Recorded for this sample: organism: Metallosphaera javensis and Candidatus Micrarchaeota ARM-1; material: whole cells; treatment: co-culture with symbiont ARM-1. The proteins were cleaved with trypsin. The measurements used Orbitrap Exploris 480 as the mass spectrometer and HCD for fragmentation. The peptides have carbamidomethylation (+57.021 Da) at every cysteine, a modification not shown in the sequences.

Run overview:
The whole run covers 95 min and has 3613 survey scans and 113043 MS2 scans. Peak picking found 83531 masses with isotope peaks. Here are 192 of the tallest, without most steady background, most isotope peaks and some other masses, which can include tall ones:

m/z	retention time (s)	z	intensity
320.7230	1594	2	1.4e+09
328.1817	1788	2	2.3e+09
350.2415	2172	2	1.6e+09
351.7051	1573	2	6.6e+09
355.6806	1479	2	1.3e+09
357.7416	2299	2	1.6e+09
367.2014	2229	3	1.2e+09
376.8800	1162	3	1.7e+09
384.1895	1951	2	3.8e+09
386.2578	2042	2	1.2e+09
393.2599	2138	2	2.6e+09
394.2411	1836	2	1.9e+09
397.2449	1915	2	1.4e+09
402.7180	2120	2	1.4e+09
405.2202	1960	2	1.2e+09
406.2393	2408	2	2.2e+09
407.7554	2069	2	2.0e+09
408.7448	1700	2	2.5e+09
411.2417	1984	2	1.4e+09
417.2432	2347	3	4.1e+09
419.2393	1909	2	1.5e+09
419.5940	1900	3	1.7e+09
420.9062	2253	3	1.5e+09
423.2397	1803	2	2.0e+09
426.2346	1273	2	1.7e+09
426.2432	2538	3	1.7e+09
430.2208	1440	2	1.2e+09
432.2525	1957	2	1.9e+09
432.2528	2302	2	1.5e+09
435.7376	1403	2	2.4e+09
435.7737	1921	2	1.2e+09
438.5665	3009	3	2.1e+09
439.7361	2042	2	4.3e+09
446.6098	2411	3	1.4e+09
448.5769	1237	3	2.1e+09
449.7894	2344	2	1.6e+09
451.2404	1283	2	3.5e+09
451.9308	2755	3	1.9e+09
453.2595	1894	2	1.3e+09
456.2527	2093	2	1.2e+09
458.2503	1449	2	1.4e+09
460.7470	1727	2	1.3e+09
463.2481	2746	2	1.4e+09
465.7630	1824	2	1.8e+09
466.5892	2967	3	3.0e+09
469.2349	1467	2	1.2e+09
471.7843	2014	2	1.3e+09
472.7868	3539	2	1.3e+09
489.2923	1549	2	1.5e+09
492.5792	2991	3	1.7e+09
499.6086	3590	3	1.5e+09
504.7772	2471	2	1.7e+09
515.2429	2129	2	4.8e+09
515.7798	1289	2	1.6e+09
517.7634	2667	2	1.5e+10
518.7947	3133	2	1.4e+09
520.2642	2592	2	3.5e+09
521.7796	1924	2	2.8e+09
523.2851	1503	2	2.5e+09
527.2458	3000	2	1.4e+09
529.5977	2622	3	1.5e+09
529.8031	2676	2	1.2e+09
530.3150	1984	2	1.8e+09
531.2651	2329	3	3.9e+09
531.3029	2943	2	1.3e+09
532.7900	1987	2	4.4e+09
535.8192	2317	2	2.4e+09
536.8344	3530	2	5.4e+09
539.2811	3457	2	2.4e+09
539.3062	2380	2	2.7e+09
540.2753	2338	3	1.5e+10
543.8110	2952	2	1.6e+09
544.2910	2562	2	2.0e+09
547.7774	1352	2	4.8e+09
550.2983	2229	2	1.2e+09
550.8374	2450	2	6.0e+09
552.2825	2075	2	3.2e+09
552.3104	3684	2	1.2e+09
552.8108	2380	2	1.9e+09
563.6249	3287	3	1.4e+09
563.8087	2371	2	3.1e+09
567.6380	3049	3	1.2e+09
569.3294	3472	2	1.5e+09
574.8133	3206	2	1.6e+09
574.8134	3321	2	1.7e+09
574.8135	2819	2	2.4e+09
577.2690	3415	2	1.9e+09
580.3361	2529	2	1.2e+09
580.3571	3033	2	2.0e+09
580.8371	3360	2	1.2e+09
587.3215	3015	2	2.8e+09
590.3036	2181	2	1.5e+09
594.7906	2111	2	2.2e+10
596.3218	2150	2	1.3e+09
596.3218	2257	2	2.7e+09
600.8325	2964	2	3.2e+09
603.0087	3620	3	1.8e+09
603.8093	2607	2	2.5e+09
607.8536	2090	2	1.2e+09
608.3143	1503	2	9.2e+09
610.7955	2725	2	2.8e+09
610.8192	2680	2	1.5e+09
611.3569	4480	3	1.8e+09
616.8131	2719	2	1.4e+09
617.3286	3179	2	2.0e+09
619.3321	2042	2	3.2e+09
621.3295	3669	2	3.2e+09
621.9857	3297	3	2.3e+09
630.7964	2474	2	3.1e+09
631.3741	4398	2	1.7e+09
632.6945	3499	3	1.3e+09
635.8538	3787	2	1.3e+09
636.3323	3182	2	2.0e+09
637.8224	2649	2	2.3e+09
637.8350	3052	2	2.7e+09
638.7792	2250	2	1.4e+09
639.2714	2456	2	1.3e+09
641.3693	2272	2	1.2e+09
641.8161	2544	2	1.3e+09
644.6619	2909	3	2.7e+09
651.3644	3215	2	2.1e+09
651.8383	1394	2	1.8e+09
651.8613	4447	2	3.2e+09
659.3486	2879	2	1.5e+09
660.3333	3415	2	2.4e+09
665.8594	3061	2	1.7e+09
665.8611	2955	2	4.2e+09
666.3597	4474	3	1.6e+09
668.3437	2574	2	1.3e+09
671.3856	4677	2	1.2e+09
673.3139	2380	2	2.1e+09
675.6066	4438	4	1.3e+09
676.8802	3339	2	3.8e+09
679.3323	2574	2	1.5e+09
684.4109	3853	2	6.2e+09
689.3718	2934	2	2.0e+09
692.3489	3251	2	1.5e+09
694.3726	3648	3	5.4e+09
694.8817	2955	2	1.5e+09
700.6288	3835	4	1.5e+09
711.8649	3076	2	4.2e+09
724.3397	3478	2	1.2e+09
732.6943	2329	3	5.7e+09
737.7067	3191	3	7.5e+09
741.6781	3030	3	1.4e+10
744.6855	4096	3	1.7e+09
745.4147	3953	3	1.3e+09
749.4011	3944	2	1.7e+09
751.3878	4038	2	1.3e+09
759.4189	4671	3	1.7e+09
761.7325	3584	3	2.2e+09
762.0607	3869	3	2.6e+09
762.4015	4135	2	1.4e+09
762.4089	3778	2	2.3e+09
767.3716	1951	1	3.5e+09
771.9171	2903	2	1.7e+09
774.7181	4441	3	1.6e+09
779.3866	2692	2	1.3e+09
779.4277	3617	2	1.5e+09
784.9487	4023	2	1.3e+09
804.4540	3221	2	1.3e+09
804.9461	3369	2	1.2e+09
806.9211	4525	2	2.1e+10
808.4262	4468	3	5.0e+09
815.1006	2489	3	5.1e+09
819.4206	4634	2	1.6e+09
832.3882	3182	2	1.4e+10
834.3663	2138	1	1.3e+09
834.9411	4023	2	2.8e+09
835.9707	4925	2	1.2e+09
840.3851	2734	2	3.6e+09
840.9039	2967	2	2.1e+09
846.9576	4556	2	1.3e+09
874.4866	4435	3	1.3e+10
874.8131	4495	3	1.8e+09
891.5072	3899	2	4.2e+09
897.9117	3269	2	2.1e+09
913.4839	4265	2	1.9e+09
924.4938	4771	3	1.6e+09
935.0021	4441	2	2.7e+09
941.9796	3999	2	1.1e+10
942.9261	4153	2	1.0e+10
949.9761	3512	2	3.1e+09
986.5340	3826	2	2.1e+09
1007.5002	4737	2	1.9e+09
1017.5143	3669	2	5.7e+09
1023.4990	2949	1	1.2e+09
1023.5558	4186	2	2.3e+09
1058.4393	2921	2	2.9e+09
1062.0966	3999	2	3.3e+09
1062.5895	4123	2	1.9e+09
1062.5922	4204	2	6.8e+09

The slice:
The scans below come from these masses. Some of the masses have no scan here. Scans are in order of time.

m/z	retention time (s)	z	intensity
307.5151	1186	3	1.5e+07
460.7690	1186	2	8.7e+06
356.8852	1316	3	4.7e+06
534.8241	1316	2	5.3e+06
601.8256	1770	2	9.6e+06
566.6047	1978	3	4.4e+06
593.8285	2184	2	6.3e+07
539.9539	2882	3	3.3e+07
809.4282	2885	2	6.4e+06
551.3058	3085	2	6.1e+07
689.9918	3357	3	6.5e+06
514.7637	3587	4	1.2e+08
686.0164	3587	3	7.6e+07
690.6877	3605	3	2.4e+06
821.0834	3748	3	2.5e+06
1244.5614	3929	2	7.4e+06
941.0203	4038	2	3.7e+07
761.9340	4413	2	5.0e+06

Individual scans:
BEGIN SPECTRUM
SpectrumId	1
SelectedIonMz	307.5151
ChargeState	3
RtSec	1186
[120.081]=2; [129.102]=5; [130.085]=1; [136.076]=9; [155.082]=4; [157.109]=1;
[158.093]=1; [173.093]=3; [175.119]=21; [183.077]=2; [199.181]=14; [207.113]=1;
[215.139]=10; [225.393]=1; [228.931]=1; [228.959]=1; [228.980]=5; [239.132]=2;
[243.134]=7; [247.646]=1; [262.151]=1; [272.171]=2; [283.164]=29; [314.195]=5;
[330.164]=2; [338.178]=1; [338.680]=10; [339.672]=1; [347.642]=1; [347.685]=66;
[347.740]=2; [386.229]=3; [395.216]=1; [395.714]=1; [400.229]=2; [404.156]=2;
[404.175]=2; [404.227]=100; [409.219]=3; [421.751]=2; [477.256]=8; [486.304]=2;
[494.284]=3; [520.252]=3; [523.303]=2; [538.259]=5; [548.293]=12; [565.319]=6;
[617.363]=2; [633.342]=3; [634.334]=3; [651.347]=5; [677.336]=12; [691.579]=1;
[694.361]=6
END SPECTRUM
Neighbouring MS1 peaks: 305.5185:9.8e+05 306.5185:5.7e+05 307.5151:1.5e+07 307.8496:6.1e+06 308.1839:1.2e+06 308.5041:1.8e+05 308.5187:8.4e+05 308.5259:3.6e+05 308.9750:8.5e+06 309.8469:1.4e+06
First choice: IIEAYRR
Confidence: 0.98
Peak annotations:
404.227 → y6++
347.685 → y5++
283.164 → y4++
175.119 → y1+
199.181 → a2+
548.293 → y4-NH3+
677.336 → y5-NH3+
215.139 → internal-IE-CO
338.680 → y5-H2O++
136.076 → immonium Y
477.256 → y3-NH3+
243.134 → internal-IE
694.361 → y5+
565.319 → y4+
314.195 → y2-NH3+
520.252 → internal-EAYR
494.284 → y3+
239.132 → y3-NH3++
395.714 → y6-NH3++
158.093 → y1-NH3+
247.646 → y3++
157.109 → y1-H2O+

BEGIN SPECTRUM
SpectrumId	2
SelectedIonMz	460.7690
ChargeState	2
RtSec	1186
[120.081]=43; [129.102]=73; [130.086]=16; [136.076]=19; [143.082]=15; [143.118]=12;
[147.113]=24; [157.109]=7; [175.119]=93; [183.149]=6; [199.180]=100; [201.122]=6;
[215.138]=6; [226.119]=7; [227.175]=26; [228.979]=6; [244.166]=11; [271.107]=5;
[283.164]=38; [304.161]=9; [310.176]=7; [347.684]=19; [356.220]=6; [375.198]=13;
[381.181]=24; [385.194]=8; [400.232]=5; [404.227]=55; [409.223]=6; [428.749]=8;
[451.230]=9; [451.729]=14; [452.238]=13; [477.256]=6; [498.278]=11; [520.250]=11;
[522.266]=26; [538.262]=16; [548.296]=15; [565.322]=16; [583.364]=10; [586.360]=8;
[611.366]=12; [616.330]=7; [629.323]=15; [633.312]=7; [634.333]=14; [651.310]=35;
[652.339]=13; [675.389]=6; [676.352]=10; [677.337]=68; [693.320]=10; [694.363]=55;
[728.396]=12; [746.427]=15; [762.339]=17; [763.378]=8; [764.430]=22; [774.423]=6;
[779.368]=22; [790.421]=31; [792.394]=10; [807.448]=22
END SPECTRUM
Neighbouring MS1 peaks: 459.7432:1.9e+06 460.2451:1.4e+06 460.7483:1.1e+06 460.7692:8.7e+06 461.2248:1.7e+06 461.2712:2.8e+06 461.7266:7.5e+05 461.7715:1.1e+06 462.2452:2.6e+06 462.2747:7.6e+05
The same neutral mass as scan 1, at another charge and at about the same time. The peaks in common include that scan's y1+, y4+, y4++, y5+, y5++ and y6++.
First choice: IIEAYRR
Confidence: 0.80
Peak annotations:
199.180 → a2+
175.119 → y1+
677.337 → y5-NH3+
694.363 → y5+
404.227 → y6++
283.164 → y4++
790.421 → y6-NH3+
227.175 → b2+
807.448 → y6+
347.684 → y5++
136.076 → immonium Y
565.322 → y4+
548.296 → y4-NH3+
746.427 → b6+
520.250 → internal-EAYR
676.352 → y5-H2O+
157.109 → y1-H2O+
477.256 → y3-NH3+
356.220 → b3+

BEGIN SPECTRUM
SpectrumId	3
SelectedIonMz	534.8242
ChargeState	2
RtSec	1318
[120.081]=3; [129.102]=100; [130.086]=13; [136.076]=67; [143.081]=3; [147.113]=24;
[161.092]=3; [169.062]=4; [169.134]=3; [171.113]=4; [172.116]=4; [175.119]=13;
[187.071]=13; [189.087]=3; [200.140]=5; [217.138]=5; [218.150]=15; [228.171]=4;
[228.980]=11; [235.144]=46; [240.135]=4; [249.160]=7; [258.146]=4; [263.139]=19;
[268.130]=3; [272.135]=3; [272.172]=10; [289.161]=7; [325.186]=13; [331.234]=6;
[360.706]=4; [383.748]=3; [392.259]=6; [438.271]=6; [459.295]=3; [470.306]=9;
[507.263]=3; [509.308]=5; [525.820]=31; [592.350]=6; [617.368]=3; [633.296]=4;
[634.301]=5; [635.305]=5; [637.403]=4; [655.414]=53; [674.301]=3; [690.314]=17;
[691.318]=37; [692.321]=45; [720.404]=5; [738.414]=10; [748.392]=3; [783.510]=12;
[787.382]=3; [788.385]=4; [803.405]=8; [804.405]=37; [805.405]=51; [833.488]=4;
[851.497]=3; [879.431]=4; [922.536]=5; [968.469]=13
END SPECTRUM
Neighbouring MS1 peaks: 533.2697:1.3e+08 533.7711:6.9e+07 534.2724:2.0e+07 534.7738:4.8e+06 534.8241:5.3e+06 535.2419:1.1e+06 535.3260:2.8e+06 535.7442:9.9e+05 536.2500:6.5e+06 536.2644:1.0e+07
First choice: EGVKPVQLAK
Confidence: 0.99
Peak annotations:
129.102 → y1-H2O+
655.414 → y6+
525.820 → precursor-H2O++
147.113 → y1+
218.150 → y2+
130.086 → y1-NH3+
187.071 → b2+
325.186 → internal-PVQ
783.510 → y7+
738.414 → b7+
470.306 → y9++
438.271 → internal-PVQL
331.234 → y3+
592.350 → b6-H2O+
392.259 → y7++
509.308 → internal-PVQLA
922.536 → b9+
720.404 → b7-H2O+
200.140 → y2-H2O+
833.488 → b8-H2O+
258.146 → a3+
360.706 → b7-H2O++
169.062 → b2-H2O+
851.497 → b8+
459.295 → y4+
268.130 → b3-H2O+
383.748 → y7-NH3++

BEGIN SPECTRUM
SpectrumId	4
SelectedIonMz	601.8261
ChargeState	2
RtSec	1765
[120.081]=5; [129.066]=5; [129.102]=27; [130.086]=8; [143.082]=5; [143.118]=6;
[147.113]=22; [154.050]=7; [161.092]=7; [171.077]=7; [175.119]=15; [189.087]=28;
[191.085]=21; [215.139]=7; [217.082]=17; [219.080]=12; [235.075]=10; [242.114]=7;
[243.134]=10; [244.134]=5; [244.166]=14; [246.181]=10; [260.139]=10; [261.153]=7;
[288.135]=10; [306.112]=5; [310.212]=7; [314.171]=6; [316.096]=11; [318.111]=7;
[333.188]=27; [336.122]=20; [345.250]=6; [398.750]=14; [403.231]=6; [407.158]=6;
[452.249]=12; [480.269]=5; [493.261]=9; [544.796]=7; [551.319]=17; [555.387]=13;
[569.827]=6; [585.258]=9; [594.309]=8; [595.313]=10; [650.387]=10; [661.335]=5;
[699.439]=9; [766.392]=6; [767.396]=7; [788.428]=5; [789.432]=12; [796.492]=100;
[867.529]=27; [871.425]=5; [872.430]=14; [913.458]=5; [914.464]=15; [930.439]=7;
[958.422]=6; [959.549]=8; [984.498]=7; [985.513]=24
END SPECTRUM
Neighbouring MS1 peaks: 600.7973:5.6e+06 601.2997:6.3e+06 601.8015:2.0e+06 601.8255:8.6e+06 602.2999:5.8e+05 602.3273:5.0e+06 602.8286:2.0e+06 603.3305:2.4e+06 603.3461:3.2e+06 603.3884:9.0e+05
First choice: TSM(+15.99)APGSPIVVK
Confidence: 0.99
Peak annotations:
796.492 → y8+
189.087 → b2+
867.529 → y9+
129.102 → y1-H2O+
147.113 → y1+
336.122 → b3+
551.319 → internal-PGSPIV
398.750 → y8++
555.387 → y5+
452.249 → internal-PGSPI
246.181 → y2+
699.439 → y7+
130.086 → y1-NH3+
171.077 → b2-H2O+
310.212 → internal-PIV
318.111 → b3-H2O+
161.092 → a2+
242.114 → internal-PGS
569.827 → precursor-CH4SO++
345.250 → y3+
407.158 → b4+
306.112 → internal-SM(+15.99)A

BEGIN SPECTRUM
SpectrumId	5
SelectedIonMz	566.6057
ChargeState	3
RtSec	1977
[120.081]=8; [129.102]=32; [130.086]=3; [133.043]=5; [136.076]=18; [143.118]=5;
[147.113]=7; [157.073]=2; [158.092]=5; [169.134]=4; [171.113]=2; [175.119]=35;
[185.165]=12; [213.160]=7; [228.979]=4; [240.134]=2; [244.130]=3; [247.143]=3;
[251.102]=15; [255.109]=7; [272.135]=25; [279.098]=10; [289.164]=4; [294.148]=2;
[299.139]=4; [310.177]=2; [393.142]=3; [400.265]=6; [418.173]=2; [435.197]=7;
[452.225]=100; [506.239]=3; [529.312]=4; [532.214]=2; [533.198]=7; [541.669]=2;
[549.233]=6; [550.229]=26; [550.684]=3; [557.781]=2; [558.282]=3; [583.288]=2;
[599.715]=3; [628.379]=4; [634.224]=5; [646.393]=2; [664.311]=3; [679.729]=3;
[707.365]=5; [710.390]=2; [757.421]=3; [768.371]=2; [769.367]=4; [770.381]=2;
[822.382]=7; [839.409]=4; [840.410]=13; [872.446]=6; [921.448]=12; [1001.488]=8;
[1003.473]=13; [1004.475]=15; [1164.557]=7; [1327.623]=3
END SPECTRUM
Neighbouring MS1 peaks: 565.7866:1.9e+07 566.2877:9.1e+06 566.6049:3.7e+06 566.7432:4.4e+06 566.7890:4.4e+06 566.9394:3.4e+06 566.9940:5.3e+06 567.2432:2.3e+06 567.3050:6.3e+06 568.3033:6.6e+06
First choice: VN(+0.98)GVYYEDEVEPRK
Confidence: 0.90
Peak annotations:
129.102 → y1-H2O+
136.076 → immonium Y
1001.488 → y8+
147.113 → y1+
1164.557 → y9+
400.265 → y3+
872.446 → y7+
529.312 → y4+
628.379 → y5+
664.311 → y10++
130.086 → y1-NH3+
1327.623 → y10+
757.421 → y6+
244.130 → a3+

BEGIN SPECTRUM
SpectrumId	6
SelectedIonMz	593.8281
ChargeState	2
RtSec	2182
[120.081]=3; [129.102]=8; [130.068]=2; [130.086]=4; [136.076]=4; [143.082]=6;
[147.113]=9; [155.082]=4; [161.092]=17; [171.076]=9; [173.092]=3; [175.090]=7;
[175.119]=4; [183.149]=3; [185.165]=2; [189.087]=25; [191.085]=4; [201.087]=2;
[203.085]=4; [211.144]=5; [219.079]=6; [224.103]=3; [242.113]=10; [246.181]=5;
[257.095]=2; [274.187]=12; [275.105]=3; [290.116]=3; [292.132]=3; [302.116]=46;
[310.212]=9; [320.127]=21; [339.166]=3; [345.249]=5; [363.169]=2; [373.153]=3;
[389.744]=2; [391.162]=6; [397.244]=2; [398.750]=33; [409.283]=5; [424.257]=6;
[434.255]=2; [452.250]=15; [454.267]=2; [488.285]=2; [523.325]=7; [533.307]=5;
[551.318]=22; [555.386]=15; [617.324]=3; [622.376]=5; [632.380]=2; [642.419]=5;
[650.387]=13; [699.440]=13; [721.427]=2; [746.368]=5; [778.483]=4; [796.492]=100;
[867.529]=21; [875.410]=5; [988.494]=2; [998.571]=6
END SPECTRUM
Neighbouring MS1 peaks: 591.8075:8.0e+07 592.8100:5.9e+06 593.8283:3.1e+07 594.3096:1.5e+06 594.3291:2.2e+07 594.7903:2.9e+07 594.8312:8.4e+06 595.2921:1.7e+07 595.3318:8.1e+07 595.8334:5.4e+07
Compared with scan 4, the neutral mass is about 16.00 Da lighter. Shared peaks include that scan's y1+, y2+, y3+, y5+, y7+, y8+, y8++ and y9+. Moved by the same mass: scan 4's b3+ to 320.127, b4+ to 391.162.
First choice: TSMAPGSPIVVK
Confidence: 0.99
Peak annotations:
796.492 → y8+
302.116 → b3-H2O+
398.750 → y8++
189.087 → b2+
551.318 → internal-PGSPIV
867.529 → y9+
320.127 → b3+
161.092 → a2+
452.250 → internal-PGSPI
555.386 → y5+
699.440 → y7+
242.113 → internal-PGS
310.212 → internal-PIV
147.113 → y1+
171.076 → b2-H2O+
129.102 → y1-H2O+
175.090 → internal-MA-CO
998.571 → y10+
219.079 → internal-SM
391.162 → b4+
246.181 → y2+
345.249 → y3+
642.419 → y6+
211.144 → internal-PI
409.283 → internal-PIVV
203.085 → internal-MA
155.082 → internal-PG
130.086 → y1-NH3+
778.483 → y8-H2O+
191.085 → internal-SM-CO
183.149 → internal-PI-CO
290.116 → internal-SMA
339.166 → internal-PGSP
292.132 → a3+
224.103 → internal-PGS-H2O
373.153 → b4-H2O+
363.169 → a4+
389.744 → y8-H2O++
397.244 → internal-SPIV

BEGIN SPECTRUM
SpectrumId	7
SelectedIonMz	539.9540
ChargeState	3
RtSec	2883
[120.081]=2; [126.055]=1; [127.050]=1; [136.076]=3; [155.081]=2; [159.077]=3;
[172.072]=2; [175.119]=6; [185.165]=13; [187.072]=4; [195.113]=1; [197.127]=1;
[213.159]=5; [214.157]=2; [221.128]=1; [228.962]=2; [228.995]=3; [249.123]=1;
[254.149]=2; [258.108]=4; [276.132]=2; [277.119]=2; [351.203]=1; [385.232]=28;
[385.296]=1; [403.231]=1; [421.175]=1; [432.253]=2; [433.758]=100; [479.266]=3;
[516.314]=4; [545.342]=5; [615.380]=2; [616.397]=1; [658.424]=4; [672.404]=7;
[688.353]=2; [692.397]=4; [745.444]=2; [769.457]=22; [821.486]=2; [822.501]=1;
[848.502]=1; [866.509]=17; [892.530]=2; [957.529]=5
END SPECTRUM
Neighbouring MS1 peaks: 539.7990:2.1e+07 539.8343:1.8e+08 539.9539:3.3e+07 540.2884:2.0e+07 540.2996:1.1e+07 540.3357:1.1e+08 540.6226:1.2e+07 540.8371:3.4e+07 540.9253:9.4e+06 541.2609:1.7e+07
First choice: GNTFQIPDELVK(+14.02)DK
Confidence: 0.20
Alternatives: GNTFQIPDELVKD(+14.02)K, 0.15
The fragments leave the site open.
Peak annotations (first sequence):
957.529 → y8+
479.266 → y8++
120.081 → immonium F
172.072 → b2+
745.444 → y6+
616.397 → y5+

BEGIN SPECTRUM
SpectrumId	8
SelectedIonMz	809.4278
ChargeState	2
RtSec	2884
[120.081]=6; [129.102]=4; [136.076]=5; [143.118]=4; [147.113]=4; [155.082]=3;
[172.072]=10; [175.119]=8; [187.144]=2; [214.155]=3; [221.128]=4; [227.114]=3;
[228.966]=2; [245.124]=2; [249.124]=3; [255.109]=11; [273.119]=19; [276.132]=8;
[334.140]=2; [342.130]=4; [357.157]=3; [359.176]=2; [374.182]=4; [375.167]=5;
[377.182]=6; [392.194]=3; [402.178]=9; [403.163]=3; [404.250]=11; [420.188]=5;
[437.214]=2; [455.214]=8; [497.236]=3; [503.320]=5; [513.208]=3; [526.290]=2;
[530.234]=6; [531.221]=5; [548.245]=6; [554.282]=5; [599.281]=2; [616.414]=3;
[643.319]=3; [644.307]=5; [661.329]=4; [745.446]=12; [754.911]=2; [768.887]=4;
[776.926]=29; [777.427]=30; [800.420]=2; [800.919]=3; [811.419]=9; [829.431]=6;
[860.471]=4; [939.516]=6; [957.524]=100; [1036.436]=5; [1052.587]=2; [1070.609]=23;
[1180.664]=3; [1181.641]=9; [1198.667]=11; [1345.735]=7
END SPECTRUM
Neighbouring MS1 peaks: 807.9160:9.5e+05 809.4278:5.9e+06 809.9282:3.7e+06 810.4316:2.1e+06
First choice: GNTFQIPDELVK(+14.02)DK
Confidence: 0.55
Alternatives: GNTFQIPDELVKD(+14.02)K, 0.35
The fragments leave the site open.
Peak annotations (first sequence):
957.524 → y8+
1070.609 → y9+
273.119 → b3+
745.446 → y6+
255.109 → b3-H2O+
1198.667 → y10+
404.250 → y3+
172.072 → b2+
1181.641 → y10-NH3+
402.178 → b4-H2O+
276.132 → internal-FQ
455.214 → internal-IPDE
1345.735 → y11+
120.081 → immonium F
377.182 → internal-TFQ
939.516 → y8-H2O+
530.234 → b5-H2O+
548.245 → b5+
531.221 → b5-NH3+
420.188 → b4+
554.282 → internal-PDELV
503.320 → y4+
644.307 → b6-NH3+
129.102 → y1-H2O+
221.128 → internal-TF-CO
661.329 → b6+
147.113 → y1+
342.130 → internal-PDE
860.471 → y7+
249.124 → internal-TF
1180.664 → y10-H2O+
392.194 → a4+
643.319 → b6-H2O+
800.919 → precursor-NH3++
403.163 → b4-NH3+
245.124 → a3+
800.420 → precursor-H2O++

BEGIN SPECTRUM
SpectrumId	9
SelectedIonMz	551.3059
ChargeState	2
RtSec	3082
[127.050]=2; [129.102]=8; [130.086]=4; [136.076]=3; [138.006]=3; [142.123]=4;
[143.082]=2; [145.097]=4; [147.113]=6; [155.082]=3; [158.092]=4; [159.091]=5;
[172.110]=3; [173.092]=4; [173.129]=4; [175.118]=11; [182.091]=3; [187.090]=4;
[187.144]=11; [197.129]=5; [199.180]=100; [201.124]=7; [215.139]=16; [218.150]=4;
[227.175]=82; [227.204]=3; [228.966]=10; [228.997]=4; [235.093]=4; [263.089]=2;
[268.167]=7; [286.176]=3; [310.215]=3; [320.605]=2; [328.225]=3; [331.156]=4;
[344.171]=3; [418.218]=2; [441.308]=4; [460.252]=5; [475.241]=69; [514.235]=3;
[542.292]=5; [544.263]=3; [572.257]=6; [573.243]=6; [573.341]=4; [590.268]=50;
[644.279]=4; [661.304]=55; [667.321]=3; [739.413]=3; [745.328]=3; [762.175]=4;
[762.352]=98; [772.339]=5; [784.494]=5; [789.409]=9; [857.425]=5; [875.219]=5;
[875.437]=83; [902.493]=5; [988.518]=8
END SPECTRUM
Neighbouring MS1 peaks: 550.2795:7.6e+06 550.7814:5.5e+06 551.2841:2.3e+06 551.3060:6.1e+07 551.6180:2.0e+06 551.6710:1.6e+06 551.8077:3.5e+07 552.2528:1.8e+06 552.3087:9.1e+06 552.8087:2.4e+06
First choice: LLITADGGWR
Confidence: 0.99
Peak annotations:
199.180 → a2+
762.352 → y7+
875.437 → y8+
227.175 → b2+
475.241 → y4+
661.304 → y6+
590.268 → y5+
215.139 → internal-IT
175.118 → y1+
187.144 → internal-IT-CO
988.518 → y9+
268.167 → internal-ITA-H2O
572.257 → y5-H2O+
573.243 → y5-NH3+
197.129 → internal-IT-H2O
857.425 → y8-H2O+
159.091 → immonium W
158.092 → y1-NH3+
644.279 → y6-NH3+
173.092 → internal-TA
331.156 → y6++
145.097 → internal-TA-CO
441.308 → b4+
310.215 → internal-LIT-H2O
155.082 → internal-TA-H2O
286.176 → internal-ITA
745.328 → y7-NH3+
344.171 → y2-NH3+
328.225 → internal-LIT
418.218 → y3+

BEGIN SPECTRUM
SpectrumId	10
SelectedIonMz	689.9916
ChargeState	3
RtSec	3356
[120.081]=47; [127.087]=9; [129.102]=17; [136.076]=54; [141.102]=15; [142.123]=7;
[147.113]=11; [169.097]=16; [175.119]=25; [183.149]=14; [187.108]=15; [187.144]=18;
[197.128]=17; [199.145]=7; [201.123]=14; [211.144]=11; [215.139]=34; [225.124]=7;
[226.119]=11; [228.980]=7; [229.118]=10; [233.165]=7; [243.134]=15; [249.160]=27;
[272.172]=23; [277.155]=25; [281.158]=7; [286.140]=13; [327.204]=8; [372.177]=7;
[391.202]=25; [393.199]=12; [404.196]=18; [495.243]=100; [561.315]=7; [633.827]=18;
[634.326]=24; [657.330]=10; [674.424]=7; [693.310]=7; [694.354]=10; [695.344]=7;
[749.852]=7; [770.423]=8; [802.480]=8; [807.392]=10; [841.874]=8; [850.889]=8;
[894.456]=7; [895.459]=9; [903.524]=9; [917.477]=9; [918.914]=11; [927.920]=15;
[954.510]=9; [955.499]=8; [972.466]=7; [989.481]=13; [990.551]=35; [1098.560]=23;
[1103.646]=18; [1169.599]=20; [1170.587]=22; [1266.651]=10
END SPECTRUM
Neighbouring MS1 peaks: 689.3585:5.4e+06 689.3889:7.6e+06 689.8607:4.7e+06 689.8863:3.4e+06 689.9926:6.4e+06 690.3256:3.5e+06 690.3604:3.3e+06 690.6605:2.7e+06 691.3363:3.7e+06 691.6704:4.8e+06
First choice: LTGPSDLFDDP(+15.99)AFDETRR
Confidence: 0.25
Alternatives: LTGP(+15.99)SDLFDDPAFDETRR, 0.10
The fragments leave the site open.
Peak annotations (first sequence):
495.243 → y8-H2O++
120.081 → immonium F
215.139 → b2+
175.119 → y1+
187.144 → a2+
197.128 → b2-H2O+
989.481 → y8-H2O+
918.914 → y16-NH3++
841.874 → y14-NH3++
281.158 → y4++
561.315 → y4+
894.456 → y7+

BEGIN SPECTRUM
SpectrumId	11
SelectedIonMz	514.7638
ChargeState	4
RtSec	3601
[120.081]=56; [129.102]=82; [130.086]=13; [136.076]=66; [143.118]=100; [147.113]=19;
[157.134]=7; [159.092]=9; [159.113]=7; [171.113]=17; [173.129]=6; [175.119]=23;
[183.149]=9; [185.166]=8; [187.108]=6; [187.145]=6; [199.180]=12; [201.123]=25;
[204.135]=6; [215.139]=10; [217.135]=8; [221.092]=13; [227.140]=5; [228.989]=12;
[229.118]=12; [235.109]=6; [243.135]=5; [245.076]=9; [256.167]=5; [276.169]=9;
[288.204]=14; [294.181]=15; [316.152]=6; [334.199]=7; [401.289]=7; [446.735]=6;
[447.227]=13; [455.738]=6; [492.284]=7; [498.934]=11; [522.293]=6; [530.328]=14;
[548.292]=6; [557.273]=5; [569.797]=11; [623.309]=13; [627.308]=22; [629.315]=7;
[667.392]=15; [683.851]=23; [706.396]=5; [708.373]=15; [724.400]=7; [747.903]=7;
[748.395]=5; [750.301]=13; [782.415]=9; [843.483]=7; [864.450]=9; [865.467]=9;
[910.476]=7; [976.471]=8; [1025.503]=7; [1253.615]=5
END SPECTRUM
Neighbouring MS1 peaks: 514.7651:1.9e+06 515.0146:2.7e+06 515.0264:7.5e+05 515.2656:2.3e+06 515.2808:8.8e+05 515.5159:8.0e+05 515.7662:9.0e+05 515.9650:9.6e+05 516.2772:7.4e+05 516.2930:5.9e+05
First choice: GLEDFKIDLDQDHELLR
Confidence: 0.99
Peak annotations:
143.118 → a2+
120.081 → immonium F
201.123 → internal-ID-CO
175.119 → y1+
683.851 → y11++
627.308 → y10++
171.113 → b2+
667.392 → y5+
288.204 → y2+
530.328 → y4+
447.227 → y7-NH3++
229.118 → internal-ID
569.797 → y9++
498.934 → y12+++
215.139 → internal-LE-CO
276.169 → internal-FK
245.076 → internal-ED
782.415 → y6+
334.199 → y5++
629.315 → y15+++
401.289 → y3+
747.903 → y12++
910.476 → y7+
1025.503 → y8+
455.738 → y7++
446.735 → y7-H2O++
243.135 → internal-LE
1253.615 → y10+

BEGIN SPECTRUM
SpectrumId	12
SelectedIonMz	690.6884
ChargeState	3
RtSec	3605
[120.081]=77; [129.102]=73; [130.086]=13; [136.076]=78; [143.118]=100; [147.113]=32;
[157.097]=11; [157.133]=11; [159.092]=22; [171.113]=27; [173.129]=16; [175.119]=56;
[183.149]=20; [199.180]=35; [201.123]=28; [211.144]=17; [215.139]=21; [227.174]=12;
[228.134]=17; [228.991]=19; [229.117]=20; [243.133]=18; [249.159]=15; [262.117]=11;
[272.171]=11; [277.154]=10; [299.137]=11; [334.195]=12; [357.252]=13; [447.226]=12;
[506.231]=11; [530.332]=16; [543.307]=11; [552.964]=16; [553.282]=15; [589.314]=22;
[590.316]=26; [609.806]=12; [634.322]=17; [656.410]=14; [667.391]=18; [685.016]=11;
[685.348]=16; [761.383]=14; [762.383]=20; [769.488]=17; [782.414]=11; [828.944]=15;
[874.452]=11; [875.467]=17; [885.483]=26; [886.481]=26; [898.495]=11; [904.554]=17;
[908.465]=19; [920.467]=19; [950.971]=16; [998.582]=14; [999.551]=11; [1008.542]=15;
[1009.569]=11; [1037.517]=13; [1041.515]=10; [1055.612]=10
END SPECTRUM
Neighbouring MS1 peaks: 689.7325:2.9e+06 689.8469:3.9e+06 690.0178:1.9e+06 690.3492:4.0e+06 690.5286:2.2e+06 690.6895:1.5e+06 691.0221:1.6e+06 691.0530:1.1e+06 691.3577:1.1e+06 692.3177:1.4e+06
First choice: none found

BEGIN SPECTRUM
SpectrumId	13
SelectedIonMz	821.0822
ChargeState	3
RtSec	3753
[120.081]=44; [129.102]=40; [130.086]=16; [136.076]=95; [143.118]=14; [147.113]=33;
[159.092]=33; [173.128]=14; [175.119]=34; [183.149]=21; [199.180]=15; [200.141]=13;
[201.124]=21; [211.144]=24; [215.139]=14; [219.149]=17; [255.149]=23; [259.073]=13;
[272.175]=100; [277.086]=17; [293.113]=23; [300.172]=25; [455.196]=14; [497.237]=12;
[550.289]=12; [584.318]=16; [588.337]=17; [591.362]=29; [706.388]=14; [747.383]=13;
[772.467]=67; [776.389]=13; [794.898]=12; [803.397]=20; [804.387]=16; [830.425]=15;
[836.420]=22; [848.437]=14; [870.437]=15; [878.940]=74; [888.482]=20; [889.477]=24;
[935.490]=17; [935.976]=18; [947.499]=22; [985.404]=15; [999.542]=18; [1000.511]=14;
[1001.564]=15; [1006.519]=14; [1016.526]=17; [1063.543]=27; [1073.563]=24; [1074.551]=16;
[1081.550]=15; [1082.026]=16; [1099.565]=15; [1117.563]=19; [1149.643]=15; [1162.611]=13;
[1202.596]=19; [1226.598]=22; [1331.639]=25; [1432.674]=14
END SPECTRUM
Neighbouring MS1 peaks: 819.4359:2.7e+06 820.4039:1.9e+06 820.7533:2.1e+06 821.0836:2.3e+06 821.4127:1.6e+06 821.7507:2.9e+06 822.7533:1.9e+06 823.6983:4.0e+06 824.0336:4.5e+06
First choice: WIYELPAGSVE(+14.02)EGEDPLSTAKR
Confidence: 0.25
Peak annotations:
272.175 → a2+
136.076 → immonium Y
878.940 → y17++
772.467 → y7+
175.119 → y1+
159.092 → immonium W
300.172 → b2+
1073.563 → y10+
1202.596 → y11+
935.490 → y18++
1016.526 → y9+
830.425 → y16++
1081.550 → y20++
870.437 → y17-NH3++
794.898 → y15++

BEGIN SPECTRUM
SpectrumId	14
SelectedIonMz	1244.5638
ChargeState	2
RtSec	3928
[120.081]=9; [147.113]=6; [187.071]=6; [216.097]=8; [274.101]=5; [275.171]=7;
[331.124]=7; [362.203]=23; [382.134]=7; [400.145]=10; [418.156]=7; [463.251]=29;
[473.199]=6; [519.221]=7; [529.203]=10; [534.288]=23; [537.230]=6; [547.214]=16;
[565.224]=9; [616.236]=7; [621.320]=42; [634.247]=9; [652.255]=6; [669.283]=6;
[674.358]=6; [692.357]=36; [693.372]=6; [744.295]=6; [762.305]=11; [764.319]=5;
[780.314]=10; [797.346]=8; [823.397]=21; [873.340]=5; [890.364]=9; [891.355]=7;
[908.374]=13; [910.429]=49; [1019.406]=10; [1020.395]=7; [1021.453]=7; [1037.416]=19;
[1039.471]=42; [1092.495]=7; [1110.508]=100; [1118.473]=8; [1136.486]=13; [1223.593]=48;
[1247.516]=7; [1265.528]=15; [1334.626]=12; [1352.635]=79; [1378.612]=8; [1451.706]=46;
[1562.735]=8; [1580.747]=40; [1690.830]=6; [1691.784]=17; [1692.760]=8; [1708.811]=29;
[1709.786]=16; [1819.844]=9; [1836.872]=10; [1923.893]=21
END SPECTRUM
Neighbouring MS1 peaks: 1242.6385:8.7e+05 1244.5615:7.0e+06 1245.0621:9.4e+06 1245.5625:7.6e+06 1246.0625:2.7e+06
First choice: not identified

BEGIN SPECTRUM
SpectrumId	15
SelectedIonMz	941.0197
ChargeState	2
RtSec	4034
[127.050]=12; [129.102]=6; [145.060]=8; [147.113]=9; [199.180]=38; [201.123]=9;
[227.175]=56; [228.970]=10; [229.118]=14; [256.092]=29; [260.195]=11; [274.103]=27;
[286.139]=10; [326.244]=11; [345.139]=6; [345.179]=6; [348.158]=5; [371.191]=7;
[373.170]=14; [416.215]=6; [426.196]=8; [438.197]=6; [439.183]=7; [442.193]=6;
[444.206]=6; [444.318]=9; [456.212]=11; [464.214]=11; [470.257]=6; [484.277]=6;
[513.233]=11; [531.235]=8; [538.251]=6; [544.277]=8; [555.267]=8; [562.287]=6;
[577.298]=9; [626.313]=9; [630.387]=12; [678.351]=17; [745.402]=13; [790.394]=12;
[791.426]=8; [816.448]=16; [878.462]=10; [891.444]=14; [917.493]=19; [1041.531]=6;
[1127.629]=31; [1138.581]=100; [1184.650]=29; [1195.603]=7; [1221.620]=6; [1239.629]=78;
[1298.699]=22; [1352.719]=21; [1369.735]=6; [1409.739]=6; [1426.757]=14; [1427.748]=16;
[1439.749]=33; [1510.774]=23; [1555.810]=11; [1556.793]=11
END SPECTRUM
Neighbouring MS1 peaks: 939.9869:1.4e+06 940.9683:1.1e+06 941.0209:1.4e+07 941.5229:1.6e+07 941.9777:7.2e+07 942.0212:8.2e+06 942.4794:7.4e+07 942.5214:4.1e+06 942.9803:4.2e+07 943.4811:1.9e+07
First choice: LIVEGANGPLTADADAILK
Confidence: 0.99
Peak annotations:
227.175 → b2+
199.180 → a2+
1127.629 → y11+
1184.650 → y12+
1298.699 → y13+
1352.719 → y14-NH3+
917.493 → y9+
816.448 → y8+
1426.757 → y15+
745.402 → y7+
630.387 → y6+
1555.810 → y16+
326.244 → b3+
260.195 → y2+
286.139 → internal-VEG
147.113 → y1+
444.318 → y4+
371.191 → internal-ADAI
1369.735 → y14+
1409.739 → y15-NH3+
129.102 → y1-H2O+

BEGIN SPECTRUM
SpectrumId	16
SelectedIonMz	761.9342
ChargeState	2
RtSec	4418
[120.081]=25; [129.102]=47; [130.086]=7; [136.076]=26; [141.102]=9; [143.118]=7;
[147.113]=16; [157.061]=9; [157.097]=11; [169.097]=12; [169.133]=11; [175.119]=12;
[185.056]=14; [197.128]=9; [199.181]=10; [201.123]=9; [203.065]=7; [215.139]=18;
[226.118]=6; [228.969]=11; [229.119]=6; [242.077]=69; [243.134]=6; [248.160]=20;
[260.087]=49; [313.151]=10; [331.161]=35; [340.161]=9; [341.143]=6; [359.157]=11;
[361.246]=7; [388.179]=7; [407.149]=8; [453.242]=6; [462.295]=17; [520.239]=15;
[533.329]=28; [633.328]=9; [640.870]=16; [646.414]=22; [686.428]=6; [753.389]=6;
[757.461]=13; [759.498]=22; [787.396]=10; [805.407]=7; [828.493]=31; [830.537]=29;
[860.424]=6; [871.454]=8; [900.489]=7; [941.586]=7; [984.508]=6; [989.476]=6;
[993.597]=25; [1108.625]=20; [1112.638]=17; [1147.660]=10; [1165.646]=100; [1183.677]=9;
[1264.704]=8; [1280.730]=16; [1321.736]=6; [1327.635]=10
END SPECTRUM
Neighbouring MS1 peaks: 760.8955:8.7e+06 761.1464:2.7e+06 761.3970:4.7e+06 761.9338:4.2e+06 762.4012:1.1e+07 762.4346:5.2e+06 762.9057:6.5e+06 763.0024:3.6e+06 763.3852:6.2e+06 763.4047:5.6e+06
First choice: EIPAGNIAAVLGLER
Confidence: 0.99
Peak annotations:
828.493 → y8+
215.139 → a2+
1112.638 → y11+
462.295 → y9-H2O++
1280.730 → y13+
640.870 → y13++
757.461 → y7+
175.119 → y1+
340.161 → internal-PAGN
1183.677 → y12+
941.586 → y9+
686.428 → y6+
226.118 → internal-PAG
453.242 → internal-PAGNI
243.134 → b2+

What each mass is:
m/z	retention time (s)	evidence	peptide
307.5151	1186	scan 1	IIEAYRR
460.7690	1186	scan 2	IIEAYRR (uncertain)
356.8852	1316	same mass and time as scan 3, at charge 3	EGVKPVQLAK
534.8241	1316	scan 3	EGVKPVQLAK
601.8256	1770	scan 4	TSM(+15.99)APGSPIVVK
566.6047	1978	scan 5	VN(+0.98)GVYYEDEVEPRK
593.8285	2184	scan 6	TSMAPGSPIVVK
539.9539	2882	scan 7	GNTFQIPDELVK(+14.02)DK (only a guess)
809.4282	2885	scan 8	GNTFQIPDELVK(+14.02)DK (site uncertain)
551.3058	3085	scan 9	LLITADGGWR
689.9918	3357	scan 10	LTGPSDLFDDP(+15.99)AFDETRR (only a guess)
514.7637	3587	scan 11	GLEDFKIDLDQDHELLR
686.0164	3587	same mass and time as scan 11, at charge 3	GLEDFKIDLDQDHELLR
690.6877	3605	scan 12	unknown
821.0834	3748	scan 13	WIYELPAGSVE(+14.02)EGEDPLSTAKR (only a guess)
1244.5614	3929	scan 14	unknown
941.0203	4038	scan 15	LIVEGANGPLTADADAILK
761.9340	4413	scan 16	EIPAGNIAAVLGLER